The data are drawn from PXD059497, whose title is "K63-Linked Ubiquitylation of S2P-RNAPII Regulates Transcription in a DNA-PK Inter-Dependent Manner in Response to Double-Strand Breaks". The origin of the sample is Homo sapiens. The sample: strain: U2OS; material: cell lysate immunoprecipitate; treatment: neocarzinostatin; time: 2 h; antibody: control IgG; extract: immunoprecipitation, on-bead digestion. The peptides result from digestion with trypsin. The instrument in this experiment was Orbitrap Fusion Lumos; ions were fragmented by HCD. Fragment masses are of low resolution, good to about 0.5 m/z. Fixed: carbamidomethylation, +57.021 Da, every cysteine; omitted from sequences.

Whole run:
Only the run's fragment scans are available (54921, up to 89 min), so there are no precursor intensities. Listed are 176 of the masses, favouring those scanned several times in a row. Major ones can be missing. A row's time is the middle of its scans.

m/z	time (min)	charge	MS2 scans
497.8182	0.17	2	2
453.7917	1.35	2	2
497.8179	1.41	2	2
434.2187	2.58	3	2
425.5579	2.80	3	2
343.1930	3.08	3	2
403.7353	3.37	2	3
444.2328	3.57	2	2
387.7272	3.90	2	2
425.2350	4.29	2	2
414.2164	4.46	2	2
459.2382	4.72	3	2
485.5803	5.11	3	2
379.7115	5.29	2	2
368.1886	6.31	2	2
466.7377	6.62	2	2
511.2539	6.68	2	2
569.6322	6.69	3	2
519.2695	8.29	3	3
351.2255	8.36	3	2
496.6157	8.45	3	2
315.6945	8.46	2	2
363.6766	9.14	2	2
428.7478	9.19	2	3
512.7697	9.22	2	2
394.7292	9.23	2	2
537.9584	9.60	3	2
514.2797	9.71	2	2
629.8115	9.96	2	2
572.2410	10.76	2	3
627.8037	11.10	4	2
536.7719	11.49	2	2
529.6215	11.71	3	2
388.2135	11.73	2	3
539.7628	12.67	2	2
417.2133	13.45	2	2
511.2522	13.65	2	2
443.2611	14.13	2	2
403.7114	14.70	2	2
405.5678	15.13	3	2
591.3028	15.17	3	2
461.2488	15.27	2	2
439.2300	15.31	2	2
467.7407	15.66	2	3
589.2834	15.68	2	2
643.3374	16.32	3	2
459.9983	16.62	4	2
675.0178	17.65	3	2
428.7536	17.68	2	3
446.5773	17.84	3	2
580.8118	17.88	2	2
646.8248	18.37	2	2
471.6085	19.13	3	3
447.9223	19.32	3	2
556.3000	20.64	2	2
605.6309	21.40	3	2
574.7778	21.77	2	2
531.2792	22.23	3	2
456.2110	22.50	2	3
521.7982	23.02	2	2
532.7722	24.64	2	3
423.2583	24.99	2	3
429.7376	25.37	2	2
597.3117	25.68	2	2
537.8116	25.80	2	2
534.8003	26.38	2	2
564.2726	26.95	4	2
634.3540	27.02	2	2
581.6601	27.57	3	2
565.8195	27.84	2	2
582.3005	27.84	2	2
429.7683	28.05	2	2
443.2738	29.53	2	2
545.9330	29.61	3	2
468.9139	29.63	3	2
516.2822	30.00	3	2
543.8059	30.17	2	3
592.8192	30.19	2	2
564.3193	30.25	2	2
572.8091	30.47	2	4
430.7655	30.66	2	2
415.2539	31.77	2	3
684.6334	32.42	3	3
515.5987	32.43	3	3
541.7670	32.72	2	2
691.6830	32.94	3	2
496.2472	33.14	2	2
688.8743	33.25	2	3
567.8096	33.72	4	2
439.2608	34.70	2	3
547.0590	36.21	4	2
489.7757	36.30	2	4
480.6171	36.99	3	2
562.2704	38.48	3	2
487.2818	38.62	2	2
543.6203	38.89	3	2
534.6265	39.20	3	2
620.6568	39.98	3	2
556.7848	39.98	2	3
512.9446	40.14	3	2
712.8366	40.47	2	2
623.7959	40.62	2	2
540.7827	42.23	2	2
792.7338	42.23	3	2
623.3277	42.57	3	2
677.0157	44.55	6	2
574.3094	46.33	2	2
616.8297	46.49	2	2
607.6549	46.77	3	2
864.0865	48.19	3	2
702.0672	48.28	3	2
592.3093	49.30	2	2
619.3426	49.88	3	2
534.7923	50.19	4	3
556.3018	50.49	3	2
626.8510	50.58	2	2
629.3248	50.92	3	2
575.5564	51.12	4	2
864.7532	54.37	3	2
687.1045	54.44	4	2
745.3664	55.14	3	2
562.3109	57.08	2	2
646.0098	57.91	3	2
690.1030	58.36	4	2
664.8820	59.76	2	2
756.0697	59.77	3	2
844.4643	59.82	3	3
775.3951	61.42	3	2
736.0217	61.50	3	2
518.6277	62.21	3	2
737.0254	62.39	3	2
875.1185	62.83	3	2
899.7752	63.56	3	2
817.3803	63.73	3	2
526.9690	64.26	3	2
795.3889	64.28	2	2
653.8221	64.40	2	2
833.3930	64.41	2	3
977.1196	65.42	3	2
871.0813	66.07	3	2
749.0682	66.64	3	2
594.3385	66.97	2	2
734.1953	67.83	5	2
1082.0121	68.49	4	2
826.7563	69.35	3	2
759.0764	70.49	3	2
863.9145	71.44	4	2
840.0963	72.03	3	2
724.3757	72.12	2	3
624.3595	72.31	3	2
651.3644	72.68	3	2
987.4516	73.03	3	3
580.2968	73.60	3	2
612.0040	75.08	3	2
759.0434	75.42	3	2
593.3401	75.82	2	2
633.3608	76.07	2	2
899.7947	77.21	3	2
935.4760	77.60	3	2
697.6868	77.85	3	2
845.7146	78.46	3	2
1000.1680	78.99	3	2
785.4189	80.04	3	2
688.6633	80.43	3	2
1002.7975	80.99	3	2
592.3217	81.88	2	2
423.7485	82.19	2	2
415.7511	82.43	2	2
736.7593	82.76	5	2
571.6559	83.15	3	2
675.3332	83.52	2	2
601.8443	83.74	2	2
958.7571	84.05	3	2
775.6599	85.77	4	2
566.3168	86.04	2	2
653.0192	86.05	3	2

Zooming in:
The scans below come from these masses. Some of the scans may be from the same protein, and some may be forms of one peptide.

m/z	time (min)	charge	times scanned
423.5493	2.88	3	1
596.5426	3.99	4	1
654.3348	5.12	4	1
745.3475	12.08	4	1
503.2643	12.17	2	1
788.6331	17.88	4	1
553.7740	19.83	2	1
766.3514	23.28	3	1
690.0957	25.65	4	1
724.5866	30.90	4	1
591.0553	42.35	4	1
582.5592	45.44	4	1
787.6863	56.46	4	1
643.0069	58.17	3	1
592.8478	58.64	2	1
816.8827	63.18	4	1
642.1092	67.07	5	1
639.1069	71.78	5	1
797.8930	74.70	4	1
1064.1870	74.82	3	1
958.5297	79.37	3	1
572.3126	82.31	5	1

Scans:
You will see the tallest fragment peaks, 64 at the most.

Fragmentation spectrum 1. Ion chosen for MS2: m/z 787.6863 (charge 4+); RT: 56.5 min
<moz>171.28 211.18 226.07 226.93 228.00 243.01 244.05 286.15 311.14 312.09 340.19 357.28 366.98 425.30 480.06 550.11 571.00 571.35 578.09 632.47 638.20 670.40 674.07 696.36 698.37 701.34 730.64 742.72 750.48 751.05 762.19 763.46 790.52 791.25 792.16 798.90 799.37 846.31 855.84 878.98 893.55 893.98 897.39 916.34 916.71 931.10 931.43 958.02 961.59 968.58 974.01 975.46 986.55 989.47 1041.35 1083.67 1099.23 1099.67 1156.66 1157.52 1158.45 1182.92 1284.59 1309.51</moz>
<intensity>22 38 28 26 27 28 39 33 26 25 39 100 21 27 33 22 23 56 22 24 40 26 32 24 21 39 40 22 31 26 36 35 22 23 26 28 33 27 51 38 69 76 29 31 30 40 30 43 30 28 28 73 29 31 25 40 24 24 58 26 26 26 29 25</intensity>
Ion assignments: 357.28 = b3, 893.98 = y28^3+, 1156.66 = y14, 571.35 = y5, 855.84 = y19^2+, 799.37 = y18^2+, 931.43 = y29^3+, 1284.59 = y15, 968.58 = b9 or y11-17, 670.40 = y6 or b6, 1157.52 = y14 isotope, 1182.92 = y25^2+, 1099.67 = y13, 571.00 = y19^3+, 742.72 = y17^2+
Interpretation: INEILSNALKRGEIIAKQGGGGGGGSVPGIER
Probability: 0.99

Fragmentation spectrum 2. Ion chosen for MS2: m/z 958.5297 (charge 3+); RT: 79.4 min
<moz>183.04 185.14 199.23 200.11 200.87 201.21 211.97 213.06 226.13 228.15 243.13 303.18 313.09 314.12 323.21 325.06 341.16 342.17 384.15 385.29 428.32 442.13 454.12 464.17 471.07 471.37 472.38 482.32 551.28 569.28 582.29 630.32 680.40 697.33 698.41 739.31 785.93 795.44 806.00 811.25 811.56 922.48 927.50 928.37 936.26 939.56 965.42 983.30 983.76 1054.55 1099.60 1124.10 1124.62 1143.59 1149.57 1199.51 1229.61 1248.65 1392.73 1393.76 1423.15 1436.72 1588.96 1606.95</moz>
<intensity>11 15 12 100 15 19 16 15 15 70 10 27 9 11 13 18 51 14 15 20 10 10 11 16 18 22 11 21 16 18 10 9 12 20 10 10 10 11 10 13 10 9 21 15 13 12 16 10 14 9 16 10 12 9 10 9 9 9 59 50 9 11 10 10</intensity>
Ion assignments: 200.11 = a2, 228.15 = b2, 1392.73 = y12, 341.16 = b3, 1393.76 = y12 isotope, 471.37 = y4, 697.33 = y6, 323.21 = b3-18, 811.25 = y7, 939.56 = y8, 582.29 = y5-18, 243.13 = y2-17, 1149.57 = y10-17, 698.41 = y6 isotope, 428.32 = b4, 983.30 = y17^2+, 922.48 = y8-17
Interpretation: NLISPDLGVVFLNVPENLKNPEPNIK
Probability: 0.90

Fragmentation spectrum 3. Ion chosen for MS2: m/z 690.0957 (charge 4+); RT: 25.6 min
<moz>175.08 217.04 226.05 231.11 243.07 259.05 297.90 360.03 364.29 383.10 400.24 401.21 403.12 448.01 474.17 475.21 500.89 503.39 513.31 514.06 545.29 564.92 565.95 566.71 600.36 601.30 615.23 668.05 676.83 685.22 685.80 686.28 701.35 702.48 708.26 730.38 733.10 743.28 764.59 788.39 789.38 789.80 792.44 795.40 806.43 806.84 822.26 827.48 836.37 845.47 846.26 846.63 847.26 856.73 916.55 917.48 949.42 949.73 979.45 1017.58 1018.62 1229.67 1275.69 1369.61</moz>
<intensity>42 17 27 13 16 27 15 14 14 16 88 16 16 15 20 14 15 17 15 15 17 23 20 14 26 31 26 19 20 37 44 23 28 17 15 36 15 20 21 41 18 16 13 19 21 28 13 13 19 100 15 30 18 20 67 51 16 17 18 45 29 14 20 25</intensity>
Ion assignments: 845.47 = y8, 400.24 = y3, 916.55 = y9, 917.48 = y9 isotope, 1017.58 = y10, 175.08 = y1, 788.39 = y7, 685.22 = b12^2+, 1018.62 = y10 isotope, 701.35 = y6, 806.84 = b14^2+, 600.36 = y5, 1369.61 = b12, 1275.69 = y12, 836.37 = b7, 789.38 = y7 isotope, 702.48 = y6 isotope, 401.21 = y3 isotope, 949.42 = b8, 513.31 = y4, 827.48 = y8-18
Interpretation: KSFSKEELMSSDLEETAGSTSIPKR
Probability: 0.99

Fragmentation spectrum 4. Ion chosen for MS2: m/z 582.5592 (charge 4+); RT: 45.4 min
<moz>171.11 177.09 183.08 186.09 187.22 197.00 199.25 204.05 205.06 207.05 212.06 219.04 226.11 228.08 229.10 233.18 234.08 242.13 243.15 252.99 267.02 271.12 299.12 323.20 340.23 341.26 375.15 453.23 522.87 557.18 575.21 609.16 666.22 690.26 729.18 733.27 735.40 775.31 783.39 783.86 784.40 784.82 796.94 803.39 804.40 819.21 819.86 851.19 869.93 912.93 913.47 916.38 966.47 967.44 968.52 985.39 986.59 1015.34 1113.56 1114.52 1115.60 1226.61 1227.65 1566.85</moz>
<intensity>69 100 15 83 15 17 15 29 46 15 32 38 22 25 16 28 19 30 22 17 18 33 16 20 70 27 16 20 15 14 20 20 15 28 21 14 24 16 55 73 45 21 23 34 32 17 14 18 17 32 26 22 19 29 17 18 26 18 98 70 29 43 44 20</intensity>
Ion assignments: 1113.56 = y9, 186.09 = b3, 783.86 = y13^2+, 1114.52 = y9 isotope, 1226.61 = y10, 803.39 = y7, 271.12 = a4, 912.93 = y16^2+, 690.26 = y6, 986.59 = y17^2+, 609.16 = y16^3+, 575.21 = y5, 234.08 = y2, 966.47 = y8, 1015.34 = y18^2+, 869.93 = y15^2+, 299.12 = b4, 522.87 = y13^3+, 819.86 = b16^2+
Interpretation: GAGLGFSTAPNKIFYIDRNASK
Probability: 0.99

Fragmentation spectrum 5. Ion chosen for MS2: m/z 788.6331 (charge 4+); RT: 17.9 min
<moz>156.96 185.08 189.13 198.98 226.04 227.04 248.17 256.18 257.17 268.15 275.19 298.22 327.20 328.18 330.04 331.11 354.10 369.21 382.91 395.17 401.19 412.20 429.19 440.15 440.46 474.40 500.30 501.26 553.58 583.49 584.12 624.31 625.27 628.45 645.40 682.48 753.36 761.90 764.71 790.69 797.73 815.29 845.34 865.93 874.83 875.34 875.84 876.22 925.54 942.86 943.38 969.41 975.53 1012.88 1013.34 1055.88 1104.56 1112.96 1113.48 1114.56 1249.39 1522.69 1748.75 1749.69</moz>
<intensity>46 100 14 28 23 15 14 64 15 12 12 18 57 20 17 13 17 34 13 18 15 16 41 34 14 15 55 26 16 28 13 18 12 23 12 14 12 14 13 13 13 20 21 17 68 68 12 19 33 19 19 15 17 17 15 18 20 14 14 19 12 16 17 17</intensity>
Ion assignments: 185.08 = b2, 874.83 = y14^2+, 256.18 = b3, 500.30 = y4, 156.96 = a2, 440.15 = b5, 369.21 = b4, 925.54 = y15^2+, 628.45 = y5, 1104.56 = y9, 815.29 = b17^2+, 1055.88 = y18^2+, 624.31 = b7, 1012.88 = y17^2+, 975.53 = y8, 1748.75 = y14, 865.93 = y14-18^2+, 1749.69 = y14 isotope, 1522.69 = y12, 969.41 = y16^2+, 1112.96 = y19^2+, 761.90 = y12^2+, 275.19 = y2
Interpretation: LAALALASSENSSSTPEECEEMSEKPKKK
Probability: 0.99

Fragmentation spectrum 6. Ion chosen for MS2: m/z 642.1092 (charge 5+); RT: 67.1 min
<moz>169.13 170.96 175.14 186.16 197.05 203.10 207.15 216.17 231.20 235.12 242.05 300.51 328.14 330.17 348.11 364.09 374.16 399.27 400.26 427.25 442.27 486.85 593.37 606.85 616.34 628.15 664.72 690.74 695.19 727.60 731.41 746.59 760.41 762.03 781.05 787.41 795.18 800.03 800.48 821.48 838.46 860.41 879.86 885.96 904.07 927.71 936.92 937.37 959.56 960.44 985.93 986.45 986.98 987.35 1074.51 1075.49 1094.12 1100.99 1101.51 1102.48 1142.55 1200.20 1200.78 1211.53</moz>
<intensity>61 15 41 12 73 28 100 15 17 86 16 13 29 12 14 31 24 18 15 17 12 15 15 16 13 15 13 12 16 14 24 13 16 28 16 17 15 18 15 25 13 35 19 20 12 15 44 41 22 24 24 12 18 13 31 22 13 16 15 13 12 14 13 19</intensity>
Ion assignments: 207.15 = a2, 235.12 = b2, 936.92 = y16^2+, 175.14 = y1, 860.41 = y7, 1074.51 = y9, 985.93 = y17^2+, 731.41 = y6, 374.16 = y3, 959.56 = y8, 1075.49 = y9 isotope, 1211.53 = y10, 879.86 = y15^2+, 348.11 = b3, 616.34 = y5, 330.17 = b3-18
Interpretation: SFISMEVPVM[+15.9949]VVNGKDDMHDVEDELAKR
Probability: 0.50
Not ruled out: SFISM[+15.9949]EVPVMVVNGKDDMHDVEDELAKR (confidence 0.50)
Positional isomers that this scan does not fully resolve.

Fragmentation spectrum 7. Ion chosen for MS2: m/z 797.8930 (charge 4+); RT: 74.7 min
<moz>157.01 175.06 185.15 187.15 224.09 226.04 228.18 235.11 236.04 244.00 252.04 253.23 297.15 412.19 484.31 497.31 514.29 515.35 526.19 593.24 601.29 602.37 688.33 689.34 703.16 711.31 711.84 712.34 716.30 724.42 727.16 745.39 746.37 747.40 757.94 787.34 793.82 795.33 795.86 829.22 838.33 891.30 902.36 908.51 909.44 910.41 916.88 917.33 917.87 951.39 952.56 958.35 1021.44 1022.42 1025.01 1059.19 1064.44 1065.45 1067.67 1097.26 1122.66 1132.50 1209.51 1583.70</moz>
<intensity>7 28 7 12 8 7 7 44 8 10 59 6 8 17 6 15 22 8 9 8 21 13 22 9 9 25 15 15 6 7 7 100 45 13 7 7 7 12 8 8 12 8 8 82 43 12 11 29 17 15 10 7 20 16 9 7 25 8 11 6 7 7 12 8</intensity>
Ion assignments: 745.39 = y7, 908.51 = y8, 252.04 = b2, 746.37 = y7 isotope, 235.11 = b2-17, 909.44 = y8 isotope, 917.33 = b16^2+, 175.06 = y1, 711.31 = b12^2+, 1064.44 = b9, 688.33 = y6, 514.29 = y4, 601.29 = y5, 1021.44 = y9, 1022.42 = y9 isotope, 951.39 = b8, 497.31 = y4-17, 1209.51 = y11, 838.33 = b7, 795.33 = b14^2+, 952.56 = b8 isotope, 1025.01 = b18-18^2+, 689.34 = y6 isotope, 1065.45 = b9 isotope, 224.09 = a2, 297.15 = b5^2+, 593.24 = b5, 515.35 = y4 isotope, 891.30 = y8-17, 1122.66 = y10, 157.01 = y1-18, 724.42 = b6
Interpretation: NHPMLMNLLKDNPAQDFSTLYGSSPLER
Probability: 0.99

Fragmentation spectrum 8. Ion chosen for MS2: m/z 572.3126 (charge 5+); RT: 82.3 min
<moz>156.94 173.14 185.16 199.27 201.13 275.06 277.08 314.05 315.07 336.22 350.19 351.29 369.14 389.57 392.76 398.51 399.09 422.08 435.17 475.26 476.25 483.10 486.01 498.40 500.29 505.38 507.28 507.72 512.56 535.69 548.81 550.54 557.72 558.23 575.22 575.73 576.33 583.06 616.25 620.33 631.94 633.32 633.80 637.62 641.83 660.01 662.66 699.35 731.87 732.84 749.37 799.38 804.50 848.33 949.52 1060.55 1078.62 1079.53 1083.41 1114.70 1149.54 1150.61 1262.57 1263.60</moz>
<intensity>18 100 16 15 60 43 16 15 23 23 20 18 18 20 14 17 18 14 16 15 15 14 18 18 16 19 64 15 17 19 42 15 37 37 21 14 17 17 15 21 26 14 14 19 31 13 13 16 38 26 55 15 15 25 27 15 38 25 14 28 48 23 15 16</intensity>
Ion assignments: 507.28 = b9^2+, 749.37 = y6, 1149.54 = y10, 275.06 = y2, 731.87 = y13^2+, 1078.62 = y9, 557.72 = b10^2+, 641.83 = b12^2+, 1114.70 = b10, 949.52 = y8, 631.94 = y11^2+, 1079.53 = y9 isotope, 848.33 = y7, 1150.61 = y10 isotope, 620.33 = y5, 350.19 = b6^2+, 505.38 = y4, 699.35 = b6, 1262.57 = y11, 1060.55 = y9-18, 475.26 = y8^2+
Interpretation: RKAETIQADTPALSLIAETVEDMVKK
Probability: 0.99

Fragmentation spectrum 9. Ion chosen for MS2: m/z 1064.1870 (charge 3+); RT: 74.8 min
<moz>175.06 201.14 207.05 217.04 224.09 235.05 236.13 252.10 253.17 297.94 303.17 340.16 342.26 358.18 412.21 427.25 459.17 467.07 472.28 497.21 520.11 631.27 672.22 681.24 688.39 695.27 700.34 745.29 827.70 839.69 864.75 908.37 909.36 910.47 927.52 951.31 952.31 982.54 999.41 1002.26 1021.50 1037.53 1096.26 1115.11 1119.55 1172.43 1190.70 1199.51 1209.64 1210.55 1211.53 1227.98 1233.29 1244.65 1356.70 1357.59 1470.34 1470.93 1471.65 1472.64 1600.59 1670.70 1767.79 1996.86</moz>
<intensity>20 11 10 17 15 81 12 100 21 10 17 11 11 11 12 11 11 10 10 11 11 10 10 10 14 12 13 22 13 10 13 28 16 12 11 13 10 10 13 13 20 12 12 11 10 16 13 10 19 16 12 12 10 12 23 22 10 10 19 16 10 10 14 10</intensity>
Ion assignments: 252.10 = b2, 235.05 = b2-17, 908.37 = y8, 1356.70 = y12, 1357.59 = y12 isotope, 745.29 = y7, 175.06 = y1, 1021.50 = y9, 1471.65 = y13, 1209.64 = y11, 909.36 = y8 isotope, 1210.55 = y11 isotope, 1472.64 = y13 isotope, 224.09 = a2, 1767.79 = y16, 688.39 = y6, 999.41 = y18^2+, 951.31 = b8, 497.21 = y4-17, 1119.55 = y20^2+, 1996.86 = y18, 1670.70 = y15, 952.31 = b8 isotope, 1233.29 = y22^2+
Interpretation: NHPMLMNLLKDNPAQDFSTLYGSSPLER isolated at M+2
Probability: 0.40
Not ruled out: N[+0.9840]HPMLMNLLKDNPAQDFSTLYGSSPLER isolated at M+1 (confidence 0.30); NHPMLMN[+0.9840]LLKDNPAQDFSTLYGSSPLER isolated at M+1 (confidence 0.25)
The 1 Da shift has two readings: isotope or deamidation.

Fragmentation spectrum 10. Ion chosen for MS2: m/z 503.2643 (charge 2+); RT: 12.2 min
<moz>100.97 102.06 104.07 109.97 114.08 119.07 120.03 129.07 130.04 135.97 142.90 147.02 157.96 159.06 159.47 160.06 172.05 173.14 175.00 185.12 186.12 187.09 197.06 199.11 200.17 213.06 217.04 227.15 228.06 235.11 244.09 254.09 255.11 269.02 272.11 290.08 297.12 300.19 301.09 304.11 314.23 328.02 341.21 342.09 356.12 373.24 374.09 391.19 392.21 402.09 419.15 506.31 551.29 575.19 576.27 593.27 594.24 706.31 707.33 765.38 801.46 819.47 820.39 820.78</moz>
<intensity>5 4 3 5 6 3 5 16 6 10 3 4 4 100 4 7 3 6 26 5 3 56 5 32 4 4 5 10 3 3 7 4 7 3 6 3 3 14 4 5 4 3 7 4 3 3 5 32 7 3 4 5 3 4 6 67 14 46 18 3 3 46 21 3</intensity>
Ion assignments: no ion series assigned
Interpretation: unidentified

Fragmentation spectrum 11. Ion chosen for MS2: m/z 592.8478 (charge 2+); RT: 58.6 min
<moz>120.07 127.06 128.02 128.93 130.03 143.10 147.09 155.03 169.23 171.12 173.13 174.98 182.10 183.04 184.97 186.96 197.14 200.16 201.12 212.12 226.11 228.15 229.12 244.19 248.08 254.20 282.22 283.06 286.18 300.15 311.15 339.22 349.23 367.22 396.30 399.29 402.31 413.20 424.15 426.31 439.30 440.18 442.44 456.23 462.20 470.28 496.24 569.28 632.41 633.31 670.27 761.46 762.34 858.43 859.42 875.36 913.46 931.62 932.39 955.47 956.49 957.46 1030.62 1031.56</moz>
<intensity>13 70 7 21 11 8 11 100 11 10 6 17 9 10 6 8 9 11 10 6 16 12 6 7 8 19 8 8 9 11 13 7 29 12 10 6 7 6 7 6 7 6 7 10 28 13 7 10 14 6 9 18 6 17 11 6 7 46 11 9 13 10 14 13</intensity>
Ion assignments: 155.03 = b2, 127.06 = a2, 931.62 = y9, 349.23 = y3, 462.20 = y4, 254.20 = b3, 761.46 = y7, 226.11 = a3, 1030.62 = y10, 632.41 = y6, 311.15 = b4, 147.09 = y1, 396.30 = a5, 248.08 = y2, 424.15 = b5, 913.46 = y9-18, 633.31 = y6 isotope, 762.34 = y7 isotope
Interpretation: GPVGLEGLLTTK
Probability: 0.99

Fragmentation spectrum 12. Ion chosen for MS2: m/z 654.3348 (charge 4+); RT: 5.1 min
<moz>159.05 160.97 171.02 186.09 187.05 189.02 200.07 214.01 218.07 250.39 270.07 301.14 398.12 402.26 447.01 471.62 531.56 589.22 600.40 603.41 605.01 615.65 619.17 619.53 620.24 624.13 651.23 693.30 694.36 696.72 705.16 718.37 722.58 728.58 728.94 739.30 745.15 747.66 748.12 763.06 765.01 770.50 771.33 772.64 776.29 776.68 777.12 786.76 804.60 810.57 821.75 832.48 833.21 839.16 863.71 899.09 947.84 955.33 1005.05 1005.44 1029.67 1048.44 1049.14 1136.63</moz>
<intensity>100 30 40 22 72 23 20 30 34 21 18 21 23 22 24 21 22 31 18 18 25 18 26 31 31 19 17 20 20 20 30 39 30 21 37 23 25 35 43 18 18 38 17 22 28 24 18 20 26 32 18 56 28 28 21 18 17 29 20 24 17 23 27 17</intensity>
Ion assignments: 159.05 = a2, 187.05 = b2, 832.48 = y9, 718.37 = y8, 747.66 = y23^3+ or b23^3+, 218.07 = y2, 810.57 = y16^2+ or y25^3+, 619.53 = y7, 705.16 = b8, 955.33 = y19^2+, 839.16 = y26^3+, 776.68 = y24^3+, 1005.44 = y20^2+, 1048.44 = y21^2+, 728.58 = y22^3+, 200.07 = y2-18, 270.07 = b3-18
Interpretation: VSTSGSSVDSSKKTSESKNVGSTGVAK
Probability: 0.99

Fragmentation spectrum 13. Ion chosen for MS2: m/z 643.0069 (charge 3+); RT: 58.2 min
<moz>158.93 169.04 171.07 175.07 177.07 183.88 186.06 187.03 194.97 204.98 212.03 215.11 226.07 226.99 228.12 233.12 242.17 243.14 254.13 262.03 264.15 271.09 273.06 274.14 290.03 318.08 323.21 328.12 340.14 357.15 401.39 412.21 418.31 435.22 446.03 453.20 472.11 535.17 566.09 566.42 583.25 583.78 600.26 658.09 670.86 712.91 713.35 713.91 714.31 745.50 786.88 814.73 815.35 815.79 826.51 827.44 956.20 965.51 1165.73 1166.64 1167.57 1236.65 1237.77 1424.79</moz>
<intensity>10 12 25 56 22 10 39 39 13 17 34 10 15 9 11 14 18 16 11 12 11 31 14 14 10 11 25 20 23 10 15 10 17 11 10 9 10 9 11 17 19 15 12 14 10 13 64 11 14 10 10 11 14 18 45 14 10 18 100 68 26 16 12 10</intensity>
Compared with scan 4, the neutral mass is about 400.21 Da lighter. Shared peaks include scan 4's b3. Moved by the same mass: that scan's y5 to 175.07 (y1 here), y6 to 290.03 (y2 here), y8 to 566.42 (y4 here), y9 to 713.35 (y5 here), y10 to 826.51 (y6 here).
Ion assignments: 1165.73 = y9, 1166.64 = y9 isotope, 713.35 = y5, 175.07 = y1, 826.51 = y6, 186.06 = b3, 583.25 = y9^2+, 566.42 = y4, 1236.65 = y10, 827.44 = y6 isotope, 815.35 = y14^2+, 712.91 = y12^2+, 1237.77 = y10 isotope, 290.03 = y2, 1424.79 = y12, 786.88 = y13^2+, 357.15 = y5^2+
Interpretation: GAGLGFSTAPNKIFYIDR
Probability: 0.98

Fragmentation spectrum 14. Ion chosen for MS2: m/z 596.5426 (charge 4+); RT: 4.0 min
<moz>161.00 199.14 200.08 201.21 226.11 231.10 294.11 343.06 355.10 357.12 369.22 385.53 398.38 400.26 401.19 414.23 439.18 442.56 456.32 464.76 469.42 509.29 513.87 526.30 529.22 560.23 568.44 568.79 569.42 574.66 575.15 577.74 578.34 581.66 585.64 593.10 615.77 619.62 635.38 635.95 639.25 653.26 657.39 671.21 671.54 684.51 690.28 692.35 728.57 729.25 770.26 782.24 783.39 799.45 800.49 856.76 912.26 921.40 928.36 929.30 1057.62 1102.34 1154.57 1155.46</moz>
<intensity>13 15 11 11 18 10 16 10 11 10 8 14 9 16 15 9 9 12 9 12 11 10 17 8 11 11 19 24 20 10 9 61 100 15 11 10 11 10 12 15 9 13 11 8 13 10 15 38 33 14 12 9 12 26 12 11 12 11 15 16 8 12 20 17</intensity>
Ion assignments: 577.74 = y11^2+, 692.35 = y13^2+, 728.57 = y7 or b13^2+, 799.45 = y8, 1154.57 = y11, 1155.46 = y11 isotope, 928.36 = y9, 671.54 = y6 or b6, 635.38 = y12^2+, 921.40 = y17^2+, 615.77 = b11^2+, 414.23 = b4, 1057.62 = y10
Interpretation: KSTPKEETVNDPEEAGHRSGSK
Probability: 0.99

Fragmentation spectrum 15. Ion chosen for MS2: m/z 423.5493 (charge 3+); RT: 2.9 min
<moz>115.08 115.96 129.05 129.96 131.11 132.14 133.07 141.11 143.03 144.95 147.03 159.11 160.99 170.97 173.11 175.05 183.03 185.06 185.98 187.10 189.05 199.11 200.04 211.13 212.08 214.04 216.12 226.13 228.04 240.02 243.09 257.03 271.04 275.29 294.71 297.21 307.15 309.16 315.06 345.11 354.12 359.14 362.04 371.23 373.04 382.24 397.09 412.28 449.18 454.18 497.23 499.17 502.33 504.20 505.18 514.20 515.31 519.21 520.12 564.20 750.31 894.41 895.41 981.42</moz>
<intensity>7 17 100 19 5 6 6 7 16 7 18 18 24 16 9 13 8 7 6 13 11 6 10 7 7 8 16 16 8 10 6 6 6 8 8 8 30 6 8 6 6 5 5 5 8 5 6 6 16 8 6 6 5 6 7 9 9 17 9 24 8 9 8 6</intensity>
Ion assignments: 129.05 = y1-18, 564.20 = y5, 159.11 = a2, 147.03 = y1, 519.21 = b6, 449.18 = y4, 187.10 = b2, 894.41 = y9, 294.71 = b7-18^2+, 454.18 = b10^2+, 275.29 = y2, 750.31 = y7, 981.42 = y10
Interpretation: VSTSGSSVDSSKK
Probability: 0.99

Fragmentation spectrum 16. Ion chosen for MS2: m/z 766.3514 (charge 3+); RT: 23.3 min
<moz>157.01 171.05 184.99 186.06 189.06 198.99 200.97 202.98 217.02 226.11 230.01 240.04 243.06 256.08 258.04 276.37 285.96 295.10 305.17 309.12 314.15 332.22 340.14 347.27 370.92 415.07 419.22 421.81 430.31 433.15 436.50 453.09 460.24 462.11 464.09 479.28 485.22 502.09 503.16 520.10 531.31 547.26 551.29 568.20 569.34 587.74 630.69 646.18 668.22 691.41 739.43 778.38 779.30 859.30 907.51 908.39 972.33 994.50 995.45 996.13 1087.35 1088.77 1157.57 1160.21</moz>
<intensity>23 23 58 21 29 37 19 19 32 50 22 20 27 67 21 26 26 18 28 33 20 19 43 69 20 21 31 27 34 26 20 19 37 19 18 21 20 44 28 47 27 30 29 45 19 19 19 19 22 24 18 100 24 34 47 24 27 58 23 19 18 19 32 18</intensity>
Ion assignments: 778.38 = y8, 347.27 = y3, 256.08 = b3, 184.99 = b2, 994.50 = y10, 520.10 = b5, 907.51 = y9, 460.24 = y4, 859.30 = b8, 419.22 = b4, 547.26 = y5, 972.33 = b9, 276.37 = y2, 779.30 = y8 isotope, 691.41 = y7, 908.39 = y9 isotope, 157.01 = a2, 995.45 = y10 isotope, 258.04 = y2-18, 587.74 = b11^2+, 1087.35 = b10
Interpretation: SPAYTPQNLDSESESGSSIAEK
Probability: 0.99

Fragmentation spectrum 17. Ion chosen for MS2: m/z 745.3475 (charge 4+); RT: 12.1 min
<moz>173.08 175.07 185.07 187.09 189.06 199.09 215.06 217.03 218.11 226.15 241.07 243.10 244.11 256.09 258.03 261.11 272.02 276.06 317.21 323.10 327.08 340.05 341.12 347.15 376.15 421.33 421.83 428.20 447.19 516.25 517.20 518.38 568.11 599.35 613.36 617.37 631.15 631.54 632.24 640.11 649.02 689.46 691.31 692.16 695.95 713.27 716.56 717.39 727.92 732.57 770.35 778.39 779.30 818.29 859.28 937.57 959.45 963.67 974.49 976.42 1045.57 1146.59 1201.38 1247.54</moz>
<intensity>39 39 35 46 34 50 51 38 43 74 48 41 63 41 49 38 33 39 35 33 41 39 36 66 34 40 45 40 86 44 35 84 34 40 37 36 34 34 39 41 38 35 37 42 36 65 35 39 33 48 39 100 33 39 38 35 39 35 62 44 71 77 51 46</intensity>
Ion assignments: 778.39 = y8, 347.15 = y3, 713.27 = b14^2+, 770.35 = b15^2+, 276.06 = y2, 691.31 = y7, 779.30 = y8 isotope
Interpretation: GSPSHSKSPAYTPQNLDSESESGSSIAEK isolated at M+1
Probability: 0.90

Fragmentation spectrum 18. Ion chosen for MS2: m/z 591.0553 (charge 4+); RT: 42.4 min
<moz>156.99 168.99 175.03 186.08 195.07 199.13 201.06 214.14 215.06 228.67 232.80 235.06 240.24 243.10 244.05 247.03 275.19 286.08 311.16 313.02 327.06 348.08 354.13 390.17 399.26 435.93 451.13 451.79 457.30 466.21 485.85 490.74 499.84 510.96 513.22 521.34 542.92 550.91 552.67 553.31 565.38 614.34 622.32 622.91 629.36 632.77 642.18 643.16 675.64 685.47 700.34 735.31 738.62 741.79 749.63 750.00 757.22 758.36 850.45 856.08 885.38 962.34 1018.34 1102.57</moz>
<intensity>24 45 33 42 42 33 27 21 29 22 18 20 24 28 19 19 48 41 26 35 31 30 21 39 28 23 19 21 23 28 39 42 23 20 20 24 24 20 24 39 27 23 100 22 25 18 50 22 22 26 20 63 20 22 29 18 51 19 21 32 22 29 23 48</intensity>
Ion assignments: 622.32 = y6, 735.31 = y7, 757.22 = b6, 642.18 = b5, 275.19 = y3, 286.08 = b2, 390.17 = y4, 749.63 = b12^2+, 399.26 = b3, 201.06 = y2-17, 521.34 = y5, 614.34 = a5 or b15^3+, 643.16 = b5 isotope, 885.38 = b7, 513.22 = b4, 758.36 = b6 isotope
Interpretation: RELNEDKLEKLEELTMDGAK
Probability: 0.99

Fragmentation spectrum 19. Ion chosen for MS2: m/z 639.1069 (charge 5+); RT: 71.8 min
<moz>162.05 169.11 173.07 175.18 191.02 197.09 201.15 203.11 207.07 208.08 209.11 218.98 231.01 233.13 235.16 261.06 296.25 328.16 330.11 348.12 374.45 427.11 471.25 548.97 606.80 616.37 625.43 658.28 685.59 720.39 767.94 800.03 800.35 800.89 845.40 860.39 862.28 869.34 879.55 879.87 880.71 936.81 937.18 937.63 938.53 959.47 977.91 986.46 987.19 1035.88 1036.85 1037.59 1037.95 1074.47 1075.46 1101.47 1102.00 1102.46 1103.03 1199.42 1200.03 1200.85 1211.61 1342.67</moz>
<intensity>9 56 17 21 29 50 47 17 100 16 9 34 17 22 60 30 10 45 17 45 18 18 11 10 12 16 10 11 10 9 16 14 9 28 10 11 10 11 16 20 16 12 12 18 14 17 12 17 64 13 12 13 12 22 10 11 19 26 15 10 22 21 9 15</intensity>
Ion assignments: 207.07 = a2, 235.16 = b2, 348.12 = b3, 1200.03 = y21^2+, 1074.47 = y9, 175.18 = y1, 879.87 = y15^2+, 1102.00 = y19^2+, 374.45 = y3, 986.46 = y17^2+, 959.47 = y8, 616.37 = y5, 767.94 = y20^3+, 1342.67 = y11, 1035.88 = y27^3+ or y18^2+, 937.18 = y16^2+, 860.39 = y7, 658.28 = y17^3+, 1075.46 = y9 isotope, 1211.61 = y10, 800.35 = y21^3+
Interpretation: SFISMEVPVMVVN[+0.9840]GKDDMHDVEDELAKR
Probability: 0.85

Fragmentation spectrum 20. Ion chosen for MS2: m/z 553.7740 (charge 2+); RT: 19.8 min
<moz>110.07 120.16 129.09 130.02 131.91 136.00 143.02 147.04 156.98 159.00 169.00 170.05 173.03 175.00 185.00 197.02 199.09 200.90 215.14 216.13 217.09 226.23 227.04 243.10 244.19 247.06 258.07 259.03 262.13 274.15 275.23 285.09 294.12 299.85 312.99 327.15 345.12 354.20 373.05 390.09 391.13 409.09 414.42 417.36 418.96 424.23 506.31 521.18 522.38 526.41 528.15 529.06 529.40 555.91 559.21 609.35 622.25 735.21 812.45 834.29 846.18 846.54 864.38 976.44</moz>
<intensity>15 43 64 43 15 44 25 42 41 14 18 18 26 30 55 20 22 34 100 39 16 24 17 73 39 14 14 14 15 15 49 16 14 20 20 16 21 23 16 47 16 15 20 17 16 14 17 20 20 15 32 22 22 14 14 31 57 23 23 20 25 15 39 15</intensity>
Relative to scan 18, this peptide measures about 1254.66 Da lighter. Recurring here: that scan's y3, y4, y5, y6 and y7.
Ion assignments: 215.14 = a2, 243.10 = b2, 129.09 = y1-18, 622.25 = y6, 275.23 = y3, 390.09 = y4, 147.04 = y1, 864.38 = y8, 735.21 = y7, 354.20 = b3-18, 521.18 = y5, 391.13 = y4 isotope, 976.44 = y9-17, 258.07 = y3-17
Interpretation: LEELTMDGAK
Probability: 0.99

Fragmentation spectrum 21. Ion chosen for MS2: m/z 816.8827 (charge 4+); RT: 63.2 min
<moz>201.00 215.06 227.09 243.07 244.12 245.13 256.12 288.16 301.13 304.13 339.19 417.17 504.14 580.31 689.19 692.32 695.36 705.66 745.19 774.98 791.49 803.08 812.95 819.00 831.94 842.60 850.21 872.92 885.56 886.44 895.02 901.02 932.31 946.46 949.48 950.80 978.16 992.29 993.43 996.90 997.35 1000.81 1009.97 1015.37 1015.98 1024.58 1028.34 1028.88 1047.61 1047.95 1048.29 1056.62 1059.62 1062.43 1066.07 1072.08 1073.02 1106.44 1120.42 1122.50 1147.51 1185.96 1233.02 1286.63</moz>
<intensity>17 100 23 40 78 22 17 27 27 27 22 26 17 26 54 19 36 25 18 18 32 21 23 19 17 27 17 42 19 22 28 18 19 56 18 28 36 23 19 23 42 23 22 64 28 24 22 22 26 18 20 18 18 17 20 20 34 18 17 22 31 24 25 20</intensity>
Ion assignments: 244.12 = b2, 689.19 = y19^3+, 1073.02 = b18^2+, 791.49 = y7, 1147.51 = y21^2+, 301.13 = b3, 288.16 = y2, 417.17 = y3, 227.09 = b2-17, 692.32 = y6, 949.48 = y9, 901.02 = y24^3+, 1120.42 = y11
Interpretation: DQGTYEDYVEGLRVFDKEGNGTVM[+15.9949]GAEIR
Probability: 0.99

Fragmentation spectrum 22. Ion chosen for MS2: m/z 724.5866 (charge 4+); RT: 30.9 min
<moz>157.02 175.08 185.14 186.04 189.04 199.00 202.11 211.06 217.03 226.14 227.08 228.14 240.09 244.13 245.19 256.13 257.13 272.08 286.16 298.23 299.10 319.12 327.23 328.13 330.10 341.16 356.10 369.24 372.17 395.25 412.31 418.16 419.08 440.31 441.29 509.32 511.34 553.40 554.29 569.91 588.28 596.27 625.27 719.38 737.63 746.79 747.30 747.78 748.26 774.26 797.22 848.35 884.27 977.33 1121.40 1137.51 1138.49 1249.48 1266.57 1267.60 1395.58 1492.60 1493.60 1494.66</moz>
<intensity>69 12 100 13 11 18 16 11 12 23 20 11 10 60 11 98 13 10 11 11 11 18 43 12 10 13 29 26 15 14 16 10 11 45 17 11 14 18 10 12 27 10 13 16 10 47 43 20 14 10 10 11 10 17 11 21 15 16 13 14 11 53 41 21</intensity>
Against scan 5, the neutral mass is about 256.19 Da lighter. Recurring here: scan 5's b2, b3, b4 and b5. Shifted by that mass: that scan's y4 to 244.13 (y2 here), y5 to 372.17 (y3 here), y8 to 719.38 (y6 here), y9 to 848.35 (y7 here), y12 to 1266.57 (y10 here).
Ion assignments: 185.14 = b2, 256.13 = b3, 157.02 = a2, 244.13 = y2, 1492.60 = y12, 746.79 = y12^2+, 440.31 = b5, 1493.60 = y12 isotope, 588.28 = y5, 369.24 = b4, 226.14 = y2-18, 1137.51 = y9, 553.40 = b6, 441.29 = b5 isotope, 977.33 = y8, 412.31 = a5, 719.38 = y6, 1249.48 = y10-17, 372.17 = y3, 1138.49 = y9 isotope, 1266.57 = y10, 848.35 = y7, 1395.58 = y11, 797.22 = y13^2+, 884.27 = y15^2+
Interpretation: LAALALASSENSSSTPEECEEMSEKPK
Probability: 0.99

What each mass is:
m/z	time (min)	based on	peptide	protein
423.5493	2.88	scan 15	VSTSGSSVDSSKK	MED1
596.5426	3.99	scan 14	KSTPKEETVNDPEEAGHRSGSK	NOP56
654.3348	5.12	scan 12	VSTSGSSVDSSKKTSESKNVGSTGVAK	MED1
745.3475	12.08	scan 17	GSPSHSKSPAYTPQNLDSESESGSSIAEK isolated at M+1	MED1
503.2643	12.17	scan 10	no label	-
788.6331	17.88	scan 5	LAALALASSENSSSTPEECEEMSEKPKKK	NOP56
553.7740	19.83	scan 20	LEELTMDGAK	NOP56
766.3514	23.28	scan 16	SPAYTPQNLDSESESGSSIAEK	MED1
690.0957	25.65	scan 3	KSFSKEELMSSDLEETAGSTSIPKR	NOP56
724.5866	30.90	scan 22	LAALALASSENSSSTPEECEEMSEKPK	NOP56
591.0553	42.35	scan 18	RELNEDKLEKLEELTMDGAK	NOP56
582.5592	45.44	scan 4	GAGLGFSTAPNKIFYIDRNASK	KNOP1
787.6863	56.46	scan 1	INEILSNALKRGEIIAKQGGGGGGGSVPGIER	HNRNPM
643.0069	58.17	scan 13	GAGLGFSTAPNKIFYIDR	KNOP1
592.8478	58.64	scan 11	GPVGLEGLLTTK	ALDH18A1
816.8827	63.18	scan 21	DQGTYEDYVEGLRVFDKEGNGTVM[+15.9949]GAEIR	MYL6
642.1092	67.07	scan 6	SFISMEVPVM[+15.9949]VVNGKDDMHDVEDELAKR (site uncertain)	ADD3
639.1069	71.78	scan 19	SFISMEVPVMVVN[+0.9840]GKDDMHDVEDELAKR	ADD3
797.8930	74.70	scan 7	NHPMLMNLLKDNPAQDFSTLYGSSPLER	MED1
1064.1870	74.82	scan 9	NHPMLMNLLKDNPAQDFSTLYGSSPLER isolated at M+2 (uncertain)	MED1
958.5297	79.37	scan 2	NLISPDLGVVFLNVPENLKNPEPNIK	MAP1B
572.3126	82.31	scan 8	RKAETIQADTPALSLIAETVEDMVKK	MED1

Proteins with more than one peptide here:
- Scans 3, 5, 14, 18, 20 and 22: 6 peptides of Nucleolar protein 56 (NOP56, O00567). These scans cover residues 221-240, 454-482, 510-534 and 536-557 of its 594 residues.
- Scans 4 and 13: 2 peptides of Lysine-rich nucleolar protein 1 (KNOP1, Q1ED39). These scans cover residues 431-452 of its 458 residues.
- Scans 7, 8, 9, 12, 15, 16 and 17: 6 peptides of Mediator of RNA polymerase II transcription subunit 1 (MED1, Q15648). These scans cover residues 513-538, 641-668, 1365-1391 and 1446-1474 of its 1581 residues.